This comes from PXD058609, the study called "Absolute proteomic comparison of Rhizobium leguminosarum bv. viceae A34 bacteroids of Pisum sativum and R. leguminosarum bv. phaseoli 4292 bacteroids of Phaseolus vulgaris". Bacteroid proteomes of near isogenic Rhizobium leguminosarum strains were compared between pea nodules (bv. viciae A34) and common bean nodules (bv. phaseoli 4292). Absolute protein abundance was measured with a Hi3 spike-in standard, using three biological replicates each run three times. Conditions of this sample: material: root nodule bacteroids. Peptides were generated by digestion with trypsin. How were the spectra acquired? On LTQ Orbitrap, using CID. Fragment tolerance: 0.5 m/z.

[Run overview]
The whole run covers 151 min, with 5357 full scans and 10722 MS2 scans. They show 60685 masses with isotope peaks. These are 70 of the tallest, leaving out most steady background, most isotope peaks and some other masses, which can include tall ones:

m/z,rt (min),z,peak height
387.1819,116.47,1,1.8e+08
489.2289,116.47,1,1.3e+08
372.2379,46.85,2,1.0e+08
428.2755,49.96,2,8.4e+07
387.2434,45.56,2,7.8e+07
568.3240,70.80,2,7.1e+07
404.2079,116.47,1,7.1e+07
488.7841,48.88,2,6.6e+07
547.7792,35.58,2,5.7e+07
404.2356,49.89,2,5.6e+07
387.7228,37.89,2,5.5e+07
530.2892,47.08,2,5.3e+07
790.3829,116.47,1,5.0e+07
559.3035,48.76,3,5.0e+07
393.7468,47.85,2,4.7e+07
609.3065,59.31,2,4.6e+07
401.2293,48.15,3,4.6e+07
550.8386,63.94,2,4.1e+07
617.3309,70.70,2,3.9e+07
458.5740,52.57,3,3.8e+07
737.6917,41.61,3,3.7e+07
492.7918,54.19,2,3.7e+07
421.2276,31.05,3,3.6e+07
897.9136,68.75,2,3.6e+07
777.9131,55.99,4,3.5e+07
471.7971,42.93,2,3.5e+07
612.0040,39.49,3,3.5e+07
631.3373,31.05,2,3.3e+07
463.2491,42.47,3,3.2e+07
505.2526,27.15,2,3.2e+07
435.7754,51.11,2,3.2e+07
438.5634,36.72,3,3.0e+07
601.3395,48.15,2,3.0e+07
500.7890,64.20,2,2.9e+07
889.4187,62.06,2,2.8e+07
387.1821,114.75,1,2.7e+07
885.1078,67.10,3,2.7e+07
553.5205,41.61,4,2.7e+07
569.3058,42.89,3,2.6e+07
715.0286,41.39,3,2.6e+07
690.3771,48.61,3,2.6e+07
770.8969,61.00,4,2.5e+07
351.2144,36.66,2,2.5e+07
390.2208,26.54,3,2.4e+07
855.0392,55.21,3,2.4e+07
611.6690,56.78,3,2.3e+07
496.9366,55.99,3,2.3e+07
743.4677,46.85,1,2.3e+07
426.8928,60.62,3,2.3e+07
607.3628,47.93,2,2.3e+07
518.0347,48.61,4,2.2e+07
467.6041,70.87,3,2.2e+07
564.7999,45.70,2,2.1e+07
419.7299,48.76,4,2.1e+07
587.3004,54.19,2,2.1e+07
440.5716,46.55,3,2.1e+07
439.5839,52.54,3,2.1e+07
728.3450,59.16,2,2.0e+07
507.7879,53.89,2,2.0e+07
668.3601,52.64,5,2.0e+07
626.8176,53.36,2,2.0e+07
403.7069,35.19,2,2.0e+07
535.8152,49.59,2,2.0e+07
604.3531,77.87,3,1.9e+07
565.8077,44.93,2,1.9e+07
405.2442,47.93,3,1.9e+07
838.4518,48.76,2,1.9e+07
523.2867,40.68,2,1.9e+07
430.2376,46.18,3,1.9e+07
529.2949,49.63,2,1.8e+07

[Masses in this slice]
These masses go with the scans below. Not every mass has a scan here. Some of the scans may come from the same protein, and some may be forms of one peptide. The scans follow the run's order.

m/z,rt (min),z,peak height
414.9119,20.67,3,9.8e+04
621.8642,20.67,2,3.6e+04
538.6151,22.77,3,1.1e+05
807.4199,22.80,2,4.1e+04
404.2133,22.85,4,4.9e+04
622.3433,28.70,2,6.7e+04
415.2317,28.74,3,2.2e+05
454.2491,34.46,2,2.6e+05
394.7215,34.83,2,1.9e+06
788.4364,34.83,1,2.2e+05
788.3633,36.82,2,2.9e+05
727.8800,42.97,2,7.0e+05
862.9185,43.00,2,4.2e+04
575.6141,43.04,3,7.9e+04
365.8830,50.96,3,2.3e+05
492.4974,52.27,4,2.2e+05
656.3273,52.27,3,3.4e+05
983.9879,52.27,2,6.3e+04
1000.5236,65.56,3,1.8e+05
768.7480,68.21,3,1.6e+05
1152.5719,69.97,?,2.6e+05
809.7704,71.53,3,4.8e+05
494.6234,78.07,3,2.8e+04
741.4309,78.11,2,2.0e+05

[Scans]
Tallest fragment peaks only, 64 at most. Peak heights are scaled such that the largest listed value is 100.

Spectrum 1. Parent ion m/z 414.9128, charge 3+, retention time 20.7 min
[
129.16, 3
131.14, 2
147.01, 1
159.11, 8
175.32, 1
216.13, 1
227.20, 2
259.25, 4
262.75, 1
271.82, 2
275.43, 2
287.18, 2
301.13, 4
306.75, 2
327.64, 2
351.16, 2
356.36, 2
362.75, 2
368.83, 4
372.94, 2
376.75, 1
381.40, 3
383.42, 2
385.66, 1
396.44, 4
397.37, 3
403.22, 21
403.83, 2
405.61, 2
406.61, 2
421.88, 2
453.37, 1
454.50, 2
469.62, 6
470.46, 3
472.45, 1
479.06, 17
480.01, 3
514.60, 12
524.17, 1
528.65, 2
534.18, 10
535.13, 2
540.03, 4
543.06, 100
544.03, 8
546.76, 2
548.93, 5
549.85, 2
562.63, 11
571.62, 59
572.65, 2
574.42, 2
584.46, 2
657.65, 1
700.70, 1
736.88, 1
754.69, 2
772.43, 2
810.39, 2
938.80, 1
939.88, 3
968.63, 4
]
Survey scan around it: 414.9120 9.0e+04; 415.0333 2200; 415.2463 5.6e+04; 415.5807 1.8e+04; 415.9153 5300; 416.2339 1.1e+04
What each peak is:
- a2, 131.14
- b2, 159.11
- y13 3+, 381.40
- y8 2+, 421.88
- y10 2+, 479.06
- y11 2+, 514.60
- y12-H2O 2+ or y12-NH3 2+, 534.18
- y12 2+, 543.06
- b13 2+, 548.93
- y13-H2O 2+, 562.63
- y13 2+, 571.62
- b12, 968.63
ID: TGGAGGATKAPVKK
Assignment confidence: very high

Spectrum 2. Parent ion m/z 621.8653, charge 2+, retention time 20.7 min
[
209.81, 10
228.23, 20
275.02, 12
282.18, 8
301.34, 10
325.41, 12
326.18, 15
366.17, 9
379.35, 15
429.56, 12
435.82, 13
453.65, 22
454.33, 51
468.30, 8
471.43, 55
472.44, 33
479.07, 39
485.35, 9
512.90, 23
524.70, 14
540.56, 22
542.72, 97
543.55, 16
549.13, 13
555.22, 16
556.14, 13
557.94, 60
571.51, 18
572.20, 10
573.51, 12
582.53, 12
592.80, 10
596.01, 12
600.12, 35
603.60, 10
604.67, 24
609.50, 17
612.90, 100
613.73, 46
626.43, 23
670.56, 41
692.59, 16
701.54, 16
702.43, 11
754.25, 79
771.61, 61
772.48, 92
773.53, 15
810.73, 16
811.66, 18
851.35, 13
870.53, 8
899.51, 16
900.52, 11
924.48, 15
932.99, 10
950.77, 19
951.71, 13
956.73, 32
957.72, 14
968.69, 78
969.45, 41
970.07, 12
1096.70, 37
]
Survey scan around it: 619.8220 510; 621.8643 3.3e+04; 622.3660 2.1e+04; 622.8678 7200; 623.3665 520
Same neutral mass as scan 1, at another charge and at about the same time. Shared peaks include that scan's b12, y10 2+ and y13 2+.
What each peak is:
- b5-H2O, 326.18
- b7-H2O, 454.33
- y4, 471.43
- y10 2+, 479.07
- y13 2+, 571.51
- parent-H2O 2+, 612.90
- y6, 670.56
- b9, 701.54
- y7, 771.61
- b10, 772.48
- b10 iso1, 773.53
- y10, 956.73
- y10 iso1, 957.72
- b12, 968.69
- b13, 1096.70
ID: TGGAGGATKAPVKK
Assignment confidence: very high

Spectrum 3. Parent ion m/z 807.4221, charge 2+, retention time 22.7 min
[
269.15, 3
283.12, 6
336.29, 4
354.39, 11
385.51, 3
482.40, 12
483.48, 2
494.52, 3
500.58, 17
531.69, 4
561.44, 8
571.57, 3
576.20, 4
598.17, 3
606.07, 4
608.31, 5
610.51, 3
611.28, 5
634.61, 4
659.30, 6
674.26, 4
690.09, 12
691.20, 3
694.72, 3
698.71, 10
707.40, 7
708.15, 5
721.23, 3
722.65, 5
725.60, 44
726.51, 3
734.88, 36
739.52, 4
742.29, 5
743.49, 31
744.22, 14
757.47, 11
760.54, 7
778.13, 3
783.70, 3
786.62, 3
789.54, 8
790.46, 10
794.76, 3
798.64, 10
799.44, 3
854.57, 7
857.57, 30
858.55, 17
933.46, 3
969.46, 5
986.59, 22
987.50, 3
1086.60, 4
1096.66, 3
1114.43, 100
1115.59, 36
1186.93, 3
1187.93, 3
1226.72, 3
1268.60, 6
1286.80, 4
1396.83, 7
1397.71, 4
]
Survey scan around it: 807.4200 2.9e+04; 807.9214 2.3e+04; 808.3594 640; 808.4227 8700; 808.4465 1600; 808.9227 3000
What each peak is:
- b5-NH3 or y5-H2O, 482.40
- y5, 500.58
- y6-H2O, 610.51
- b13-H2O 2+, 690.09
- y13-H2O 2+ or b13 2+, 698.71
- b14-H2O 2+ or b7-NH3, 725.60
- y7-H2O, 739.52
- b7, 742.29
- y7, 757.47
- parent-H2O 2+, 798.64
- y8-H2O, 854.57
- b8, 857.57
- b8 iso1, 858.55
- b9-NH3, 969.46
- b9, 986.59
- b9 iso1, 987.50
- a10, 1086.60
- b10-H2O, 1096.66
- b10, 1114.43
- b12, 1268.60
ID: AEQVASRDEQPGKAK
Assignment confidence: very high

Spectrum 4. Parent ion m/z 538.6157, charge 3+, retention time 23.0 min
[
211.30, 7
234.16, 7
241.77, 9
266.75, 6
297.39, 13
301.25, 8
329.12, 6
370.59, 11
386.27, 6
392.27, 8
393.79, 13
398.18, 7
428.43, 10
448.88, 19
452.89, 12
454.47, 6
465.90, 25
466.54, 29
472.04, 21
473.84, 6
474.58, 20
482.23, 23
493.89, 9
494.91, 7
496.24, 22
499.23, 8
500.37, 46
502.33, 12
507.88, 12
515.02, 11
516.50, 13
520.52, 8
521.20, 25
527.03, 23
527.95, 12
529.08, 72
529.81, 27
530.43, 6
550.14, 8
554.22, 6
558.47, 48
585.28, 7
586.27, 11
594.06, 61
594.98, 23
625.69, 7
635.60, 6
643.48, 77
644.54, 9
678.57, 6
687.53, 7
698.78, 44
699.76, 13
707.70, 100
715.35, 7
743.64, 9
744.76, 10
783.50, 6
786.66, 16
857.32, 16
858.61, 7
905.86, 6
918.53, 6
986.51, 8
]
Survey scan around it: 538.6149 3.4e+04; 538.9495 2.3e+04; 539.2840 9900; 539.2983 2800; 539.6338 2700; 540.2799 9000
The same neutral mass as scan 3, in a different charge state and at about the same time. Recurring here: that scan's b8, b9 and y5.
What each peak is:
- a3, 301.25
- b3, 329.12
- y4-NH3, 386.27
- y13 3+, 472.04
- b5-NH3 or y5-H2O, 482.23
- b9 2+, 493.89
- b5, 499.23
- y5, 500.37
- y9 2+ or y14 3+, 515.02
- y10 2+, 558.47
- b6, 586.27
- y11 2+, 594.06
- y12 2+, 643.48
- b13 2+, 698.78
- y13 2+, 707.70
- b8, 857.32
- b9, 986.51
ID: AEQVASRDEQPGKAK
Assignment confidence: very high

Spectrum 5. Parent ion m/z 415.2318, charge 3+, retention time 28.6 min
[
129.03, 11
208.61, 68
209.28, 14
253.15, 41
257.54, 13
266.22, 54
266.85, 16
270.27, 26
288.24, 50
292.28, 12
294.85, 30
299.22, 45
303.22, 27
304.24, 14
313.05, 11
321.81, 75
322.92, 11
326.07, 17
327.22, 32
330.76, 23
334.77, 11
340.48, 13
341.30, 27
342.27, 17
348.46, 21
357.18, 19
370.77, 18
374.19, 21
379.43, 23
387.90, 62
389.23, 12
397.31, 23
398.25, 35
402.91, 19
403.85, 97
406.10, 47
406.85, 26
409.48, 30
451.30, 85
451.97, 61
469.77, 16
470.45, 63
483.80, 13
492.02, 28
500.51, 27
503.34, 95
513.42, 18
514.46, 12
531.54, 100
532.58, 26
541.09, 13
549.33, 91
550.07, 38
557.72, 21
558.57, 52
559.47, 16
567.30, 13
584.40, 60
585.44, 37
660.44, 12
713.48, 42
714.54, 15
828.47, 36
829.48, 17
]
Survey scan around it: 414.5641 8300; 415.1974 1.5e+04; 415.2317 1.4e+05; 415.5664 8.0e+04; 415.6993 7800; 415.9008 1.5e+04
What each peak is:
- b2, 270.27
- y2, 303.22
- y5 2+, 330.76
- b3, 341.30
- b6-H2O 2+, 348.46
- y6 2+, 387.90
- parent-H2O 3+, 409.48
- b4, 470.45
- y4-H2O, 513.42
- y4, 531.54
- y4 iso1, 532.58
- b9 2+, 549.33
- b5, 584.40
- y5, 660.44
- b6, 713.48
- b6 iso1, 714.54
- b7, 828.47
- b7 iso1, 829.48
ID: LRAENEDLRK
Assignment confidence: very high

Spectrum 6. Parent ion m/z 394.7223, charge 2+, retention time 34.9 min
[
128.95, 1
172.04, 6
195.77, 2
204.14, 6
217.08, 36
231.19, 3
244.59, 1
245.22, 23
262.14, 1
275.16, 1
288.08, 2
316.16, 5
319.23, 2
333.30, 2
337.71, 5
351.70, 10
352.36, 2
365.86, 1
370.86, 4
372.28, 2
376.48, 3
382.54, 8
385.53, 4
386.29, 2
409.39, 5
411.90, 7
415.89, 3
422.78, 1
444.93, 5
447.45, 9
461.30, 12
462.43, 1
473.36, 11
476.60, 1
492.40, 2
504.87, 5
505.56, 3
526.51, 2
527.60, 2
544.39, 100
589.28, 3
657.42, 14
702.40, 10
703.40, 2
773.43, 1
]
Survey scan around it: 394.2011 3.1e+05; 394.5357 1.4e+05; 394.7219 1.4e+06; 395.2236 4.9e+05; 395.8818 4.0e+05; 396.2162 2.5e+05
What each peak is:
- a2, 217.08
- b2, 245.22
- b3, 316.16
- y3, 372.28
- y4, 473.36
- y5-H2O, 526.51
- y5, 544.39
- y6, 657.42
ID: MLATQPK
Assignment confidence: high

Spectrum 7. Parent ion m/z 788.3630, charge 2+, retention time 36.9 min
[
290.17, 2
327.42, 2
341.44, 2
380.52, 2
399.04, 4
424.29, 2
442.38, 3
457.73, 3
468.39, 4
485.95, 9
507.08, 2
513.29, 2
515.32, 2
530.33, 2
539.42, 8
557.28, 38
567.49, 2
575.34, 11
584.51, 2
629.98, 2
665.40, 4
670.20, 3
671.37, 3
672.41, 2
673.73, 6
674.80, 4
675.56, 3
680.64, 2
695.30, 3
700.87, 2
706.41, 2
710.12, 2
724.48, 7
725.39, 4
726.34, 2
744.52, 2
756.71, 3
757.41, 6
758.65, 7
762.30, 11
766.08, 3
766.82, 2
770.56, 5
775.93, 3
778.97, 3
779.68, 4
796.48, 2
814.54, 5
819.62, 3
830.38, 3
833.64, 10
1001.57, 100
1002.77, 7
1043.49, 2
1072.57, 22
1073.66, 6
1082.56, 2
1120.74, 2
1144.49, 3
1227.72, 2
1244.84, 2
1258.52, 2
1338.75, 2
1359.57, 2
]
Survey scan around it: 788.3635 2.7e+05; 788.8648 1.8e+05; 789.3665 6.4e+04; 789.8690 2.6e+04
What each peak is:
- a3, 290.17
- b6-H2O, 557.28
- b6, 575.34
- y14 2+, 629.98
- y8-H2O, 744.52
- y8, 762.30
- b9-H2O, 796.48
- b9, 814.54
- y9, 833.64
- y11, 1001.57
- y12, 1072.57
- y12 iso1, 1073.66
- y15, 1359.57
ID: SETDAAPAASGGDDIAK
Assignment confidence: very high

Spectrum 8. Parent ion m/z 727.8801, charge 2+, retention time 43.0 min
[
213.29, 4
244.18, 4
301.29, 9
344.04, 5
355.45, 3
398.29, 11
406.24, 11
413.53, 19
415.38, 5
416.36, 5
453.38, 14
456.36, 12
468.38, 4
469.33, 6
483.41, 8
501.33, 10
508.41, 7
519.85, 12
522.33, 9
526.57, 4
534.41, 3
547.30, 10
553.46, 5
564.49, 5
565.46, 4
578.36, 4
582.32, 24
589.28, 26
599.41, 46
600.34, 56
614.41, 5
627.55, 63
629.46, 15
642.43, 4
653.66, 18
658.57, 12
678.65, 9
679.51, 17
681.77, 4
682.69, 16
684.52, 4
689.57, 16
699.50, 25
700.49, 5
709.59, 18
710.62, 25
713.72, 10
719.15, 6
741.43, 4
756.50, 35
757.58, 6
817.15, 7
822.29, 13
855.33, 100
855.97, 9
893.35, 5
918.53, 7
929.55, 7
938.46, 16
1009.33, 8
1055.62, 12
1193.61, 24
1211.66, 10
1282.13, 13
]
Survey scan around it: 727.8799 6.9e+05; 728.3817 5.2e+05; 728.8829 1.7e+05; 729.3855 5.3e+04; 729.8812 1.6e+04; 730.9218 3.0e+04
What each peak is:
- b5-H2O, 483.41
- b5, 501.33
- y5-H2O, 508.41
- y5, 526.57
- b6-H2O, 582.32
- b6, 600.34
- y6, 627.55
- y13 2+, 678.65
- b7, 699.50
- b7 iso1, 700.49
- parent-H2O 2+, 719.15
- y7, 756.50
- y7 iso1, 757.58
- y8, 855.33
- b9, 929.55
- y10, 1055.62
- b12-H2O, 1193.61
- b12, 1211.66
ID: VDGQTVVETPNAPK
Assignment confidence: very high

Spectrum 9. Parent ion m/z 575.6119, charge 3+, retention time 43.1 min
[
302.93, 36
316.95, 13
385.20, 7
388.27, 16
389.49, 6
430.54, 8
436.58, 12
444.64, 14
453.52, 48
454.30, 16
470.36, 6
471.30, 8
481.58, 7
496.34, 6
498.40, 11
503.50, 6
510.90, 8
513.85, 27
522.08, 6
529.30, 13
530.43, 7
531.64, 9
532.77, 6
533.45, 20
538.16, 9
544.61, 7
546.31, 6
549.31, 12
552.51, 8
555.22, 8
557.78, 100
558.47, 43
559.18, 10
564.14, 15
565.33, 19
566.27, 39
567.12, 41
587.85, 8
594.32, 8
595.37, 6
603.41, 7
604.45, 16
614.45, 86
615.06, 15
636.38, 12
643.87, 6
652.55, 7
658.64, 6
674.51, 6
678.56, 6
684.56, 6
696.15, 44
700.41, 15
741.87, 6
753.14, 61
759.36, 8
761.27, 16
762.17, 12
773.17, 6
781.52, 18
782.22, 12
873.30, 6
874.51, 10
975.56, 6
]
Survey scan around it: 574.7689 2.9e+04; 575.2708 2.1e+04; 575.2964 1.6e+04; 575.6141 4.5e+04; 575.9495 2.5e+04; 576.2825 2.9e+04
What each peak is:
- y8 2+, 436.58
- y5 or y10 2+, 529.30
- y11 2+, 557.78
- b5-NH3, 594.32
- y12 2+, 614.45
- y13 2+, 696.15
- y14 2+, 753.14
- b14 2+, 761.27
ID: YGNYIGGEGREPVEGK
Assignment confidence: high

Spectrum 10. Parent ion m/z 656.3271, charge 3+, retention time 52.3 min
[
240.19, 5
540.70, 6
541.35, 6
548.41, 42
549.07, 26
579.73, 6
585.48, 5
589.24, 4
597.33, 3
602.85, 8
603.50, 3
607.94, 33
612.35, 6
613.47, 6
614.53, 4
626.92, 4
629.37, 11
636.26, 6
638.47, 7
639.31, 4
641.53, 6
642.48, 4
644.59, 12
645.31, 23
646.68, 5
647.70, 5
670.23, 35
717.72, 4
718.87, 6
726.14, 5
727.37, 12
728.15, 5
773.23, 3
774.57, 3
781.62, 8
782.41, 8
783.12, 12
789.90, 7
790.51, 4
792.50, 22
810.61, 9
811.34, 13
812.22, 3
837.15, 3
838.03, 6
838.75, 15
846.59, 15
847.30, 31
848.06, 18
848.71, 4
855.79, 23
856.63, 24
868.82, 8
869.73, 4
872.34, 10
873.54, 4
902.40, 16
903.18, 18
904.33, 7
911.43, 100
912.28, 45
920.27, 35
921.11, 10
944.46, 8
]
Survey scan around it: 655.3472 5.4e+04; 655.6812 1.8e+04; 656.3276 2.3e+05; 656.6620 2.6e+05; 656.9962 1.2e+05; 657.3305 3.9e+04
What each peak is:
- b2-NH3, 240.19
- y8 2+, 548.41
- b14 3+, 607.94
- b5, 629.37
- y5, 645.31
- y10 2+, 670.23
- y11 2+, 727.37
- y12-H2O 2+, 783.12
- b12 2+, 789.90
- y6, 792.50
- b13 2+, 846.59
- y13 2+, 855.79
- b7, 872.34
- b14-NH3 2+ or b14-H2O 2+, 902.40
- b14 2+, 911.43
- y14 2+, 920.27
ID: KQQEDNEFRFQQLEK
Assignment confidence: very high

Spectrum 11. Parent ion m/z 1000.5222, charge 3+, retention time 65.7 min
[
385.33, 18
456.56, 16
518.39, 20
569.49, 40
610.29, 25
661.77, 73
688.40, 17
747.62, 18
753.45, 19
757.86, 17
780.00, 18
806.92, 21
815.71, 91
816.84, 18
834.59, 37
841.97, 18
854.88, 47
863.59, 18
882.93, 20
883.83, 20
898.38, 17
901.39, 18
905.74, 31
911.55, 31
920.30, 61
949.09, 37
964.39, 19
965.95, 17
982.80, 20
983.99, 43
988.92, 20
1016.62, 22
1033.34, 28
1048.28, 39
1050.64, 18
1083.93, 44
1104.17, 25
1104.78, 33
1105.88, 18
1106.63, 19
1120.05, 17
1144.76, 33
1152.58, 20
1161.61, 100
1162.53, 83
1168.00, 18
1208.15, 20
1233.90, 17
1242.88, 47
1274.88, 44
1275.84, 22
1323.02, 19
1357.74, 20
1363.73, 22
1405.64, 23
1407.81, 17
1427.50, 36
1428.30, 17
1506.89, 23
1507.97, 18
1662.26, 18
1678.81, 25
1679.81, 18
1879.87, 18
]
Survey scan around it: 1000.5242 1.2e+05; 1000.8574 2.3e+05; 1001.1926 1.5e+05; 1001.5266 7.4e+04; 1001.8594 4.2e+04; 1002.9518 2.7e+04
What each peak is:
- b3, 385.33
- b4, 456.56
- b5, 569.49
- b12 2+, 661.77
- y6 or b14 2+, 747.62
- y7, 834.59
- b16 2+, 863.59
- y8, 905.74
- b17 2+, 920.30
- b19 2+, 983.99
- y9-NH3, 1016.62
- b20 2+, 1048.28
- y20-H2O 2+, 1050.64
- b21 2+, 1083.93
- y10, 1104.78
- y10 iso1, 1105.88
- y11, 1161.61
- y11 iso1, 1162.53
- y12, 1274.88
- y12 iso1, 1275.84
- y13, 1405.64
- b27 2+, 1427.50
- y14, 1506.89
- y14 iso1, 1507.97
- y16, 1678.81
- y16 iso1, 1679.81
ID: RVEAIKQGNPLDTATMIGAQASTEQLEK
Assignment confidence: very high

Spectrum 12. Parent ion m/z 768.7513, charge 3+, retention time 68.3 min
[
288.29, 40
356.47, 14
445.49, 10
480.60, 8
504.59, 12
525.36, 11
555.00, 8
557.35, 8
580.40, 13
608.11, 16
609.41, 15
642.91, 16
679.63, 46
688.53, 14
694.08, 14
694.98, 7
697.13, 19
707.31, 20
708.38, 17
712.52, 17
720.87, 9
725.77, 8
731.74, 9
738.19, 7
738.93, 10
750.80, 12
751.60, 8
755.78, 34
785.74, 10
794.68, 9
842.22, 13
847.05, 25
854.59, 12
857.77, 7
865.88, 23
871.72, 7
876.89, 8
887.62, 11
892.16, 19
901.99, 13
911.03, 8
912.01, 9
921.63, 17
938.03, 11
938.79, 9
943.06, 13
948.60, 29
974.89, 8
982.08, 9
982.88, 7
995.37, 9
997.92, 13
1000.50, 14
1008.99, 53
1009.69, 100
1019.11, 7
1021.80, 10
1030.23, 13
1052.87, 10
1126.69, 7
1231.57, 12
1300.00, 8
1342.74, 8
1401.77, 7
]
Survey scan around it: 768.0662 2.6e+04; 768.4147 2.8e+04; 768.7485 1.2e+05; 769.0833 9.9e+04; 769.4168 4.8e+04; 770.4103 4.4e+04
What each peak is: no ion series assigned
ID: none found

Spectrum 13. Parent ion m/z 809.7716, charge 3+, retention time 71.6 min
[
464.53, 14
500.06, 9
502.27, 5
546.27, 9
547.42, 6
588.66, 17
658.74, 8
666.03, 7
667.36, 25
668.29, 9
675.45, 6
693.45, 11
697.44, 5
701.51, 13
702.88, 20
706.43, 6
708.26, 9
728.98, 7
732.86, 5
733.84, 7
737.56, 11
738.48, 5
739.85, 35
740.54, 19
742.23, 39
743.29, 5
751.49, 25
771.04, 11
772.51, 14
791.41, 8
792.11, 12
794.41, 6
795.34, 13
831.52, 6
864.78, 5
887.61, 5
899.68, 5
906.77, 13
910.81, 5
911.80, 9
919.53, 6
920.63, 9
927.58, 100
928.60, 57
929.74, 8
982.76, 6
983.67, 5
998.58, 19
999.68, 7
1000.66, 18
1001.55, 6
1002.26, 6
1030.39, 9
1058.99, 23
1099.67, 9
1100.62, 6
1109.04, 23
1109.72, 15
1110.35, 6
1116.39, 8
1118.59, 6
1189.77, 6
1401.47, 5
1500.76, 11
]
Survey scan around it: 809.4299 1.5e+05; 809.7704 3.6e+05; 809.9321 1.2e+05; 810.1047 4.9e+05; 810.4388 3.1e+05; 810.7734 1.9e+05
What each peak is:
- y9 2+, 464.53
- y10 2+, 500.06
- y6, 588.66
- y7 or b7, 701.51
- b8-H2O, 740.54
- b15-H2O 2+, 742.23
- y15 2+, 771.04
- b9, 887.61
- b18-H2O 2+, 911.80
- b18 2+, 920.63
- y9, 927.58
- y9 iso1, 928.60
- y10, 998.58
- y10 iso1, 999.68
- b10, 1000.66
- y20 2+, 1030.39
- y21 2+, 1058.99
- y11, 1099.67
- y11 iso1, 1100.62
- b15, 1500.76
ID: TPIGGFQGELKEATAPELGATAIR
Assignment confidence: high

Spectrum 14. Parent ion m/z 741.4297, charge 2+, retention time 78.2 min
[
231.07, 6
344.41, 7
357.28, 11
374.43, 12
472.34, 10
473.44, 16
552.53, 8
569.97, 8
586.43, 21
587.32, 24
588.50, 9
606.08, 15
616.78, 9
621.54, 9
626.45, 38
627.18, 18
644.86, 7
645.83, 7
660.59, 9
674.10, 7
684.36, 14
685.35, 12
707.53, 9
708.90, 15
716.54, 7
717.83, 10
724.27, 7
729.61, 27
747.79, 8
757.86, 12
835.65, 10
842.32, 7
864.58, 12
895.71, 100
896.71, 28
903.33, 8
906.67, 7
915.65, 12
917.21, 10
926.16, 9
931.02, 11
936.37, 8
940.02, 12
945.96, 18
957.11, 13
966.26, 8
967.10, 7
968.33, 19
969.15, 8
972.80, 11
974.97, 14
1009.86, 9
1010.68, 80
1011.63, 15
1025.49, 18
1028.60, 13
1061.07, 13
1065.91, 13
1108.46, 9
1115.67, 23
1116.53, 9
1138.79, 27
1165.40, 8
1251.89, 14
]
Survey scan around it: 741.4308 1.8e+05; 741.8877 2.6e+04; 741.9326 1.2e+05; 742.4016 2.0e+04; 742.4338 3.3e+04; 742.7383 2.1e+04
What each peak is:
- b3, 344.41
- y4-NH3, 357.28
- y4, 374.43
- b4, 472.34
- y5, 473.44
- y11 2+, 569.97
- y6, 586.43
- b5, 587.32
- b5 iso1, 588.50
- y12 2+, 626.45
- b6, 684.36
- y9, 895.71
- y10, 1010.68
- y10 iso1, 1011.63
- y11, 1138.79
- y12, 1251.89
ID: MVLQDPIVIVGAAR
Assignment confidence: very high

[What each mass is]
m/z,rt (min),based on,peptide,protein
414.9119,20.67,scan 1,TGGAGGATKAPVKK,ybgF
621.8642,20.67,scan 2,TGGAGGATKAPVKK,ybgF
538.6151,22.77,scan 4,AEQVASRDEQPGKAK,Beta-ketothiolase (A0A6P0DCS9)
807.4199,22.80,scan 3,AEQVASRDEQPGKAK,Beta-ketothiolase (A0A6P0DCS9)
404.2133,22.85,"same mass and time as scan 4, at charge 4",AEQVASRDEQPGKAK,Beta-ketothiolase (A0A6P0DCS9)
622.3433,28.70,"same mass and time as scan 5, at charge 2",LRAENEDLRK,Transcriptional regulator (A0A7X0DYW9)
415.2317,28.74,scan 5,LRAENEDLRK,Transcriptional regulator (A0A7X0DYW9)
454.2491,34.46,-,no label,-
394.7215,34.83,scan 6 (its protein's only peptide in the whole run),MLATQPK,Sugar ABC transporter ATP-binding protein (A0A154IKD7) (rests on one peptide)
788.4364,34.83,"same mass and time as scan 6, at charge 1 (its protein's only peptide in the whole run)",MLATQPK,Sugar ABC transporter ATP-binding protein (A0A154IKD7) (rests on one peptide)
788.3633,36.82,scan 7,SETDAAPAASGGDDIAK,ybgF
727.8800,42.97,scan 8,VDGQTVVETPNAPK,Transcriptional regulator (A0A7X0DYW9)
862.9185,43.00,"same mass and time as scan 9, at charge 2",YGNYIGGEGREPVEGK,Aldehyde dehydrogenase (A0A6P0DR54)
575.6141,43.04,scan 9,YGNYIGGEGREPVEGK,Aldehyde dehydrogenase (A0A6P0DR54)
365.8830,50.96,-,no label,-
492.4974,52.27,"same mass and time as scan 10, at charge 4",KQQEDNEFRFQQLEK,ybgF
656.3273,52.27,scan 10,KQQEDNEFRFQQLEK,ybgF
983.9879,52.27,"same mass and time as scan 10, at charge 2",KQQEDNEFRFQQLEK,ybgF
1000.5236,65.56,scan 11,RVEAIKQGNPLDTATMIGAQASTEQLEK,Aldehyde dehydrogenase (A0A6P0DR54)
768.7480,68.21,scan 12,no label,-
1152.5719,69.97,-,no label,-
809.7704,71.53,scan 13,TPIGGFQGELKEATAPELGATAIR,Beta-ketothiolase (A0A6P0DCS9)
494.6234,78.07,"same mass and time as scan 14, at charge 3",MVLQDPIVIVGAAR,Beta-ketothiolase (A0A6P0DCS9)
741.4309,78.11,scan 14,MVLQDPIVIVGAAR,Beta-ketothiolase (A0A6P0DCS9)

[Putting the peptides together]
- Scans 1, 2, 7 and 10: 3 peptides of Cell division coordinator CpoB (ybgF, A0A7M3DZ63). These scans cover residues 87-132 of its 329 residues.
- Scans 3, 4, 13 and 14: 3 peptides of Beta-ketothiolase (GUK36_10120, A0A6P0DCS9). These scans cover residues 1-38 and 213-227 of its 395 residues.
- Scans 5 and 8: 2 peptides of Transcriptional regulator (GGE66_006798, A0A7X0DYW9). These scans cover residues 118-131 and 228-237 of its 242 residues.
- Scans 9 and 11: 2 peptides of Aldehyde dehydrogenase (GUK36_32280, A0A6P0DR54). These scans cover residues 15-30 and 320-347 of its 502 residues.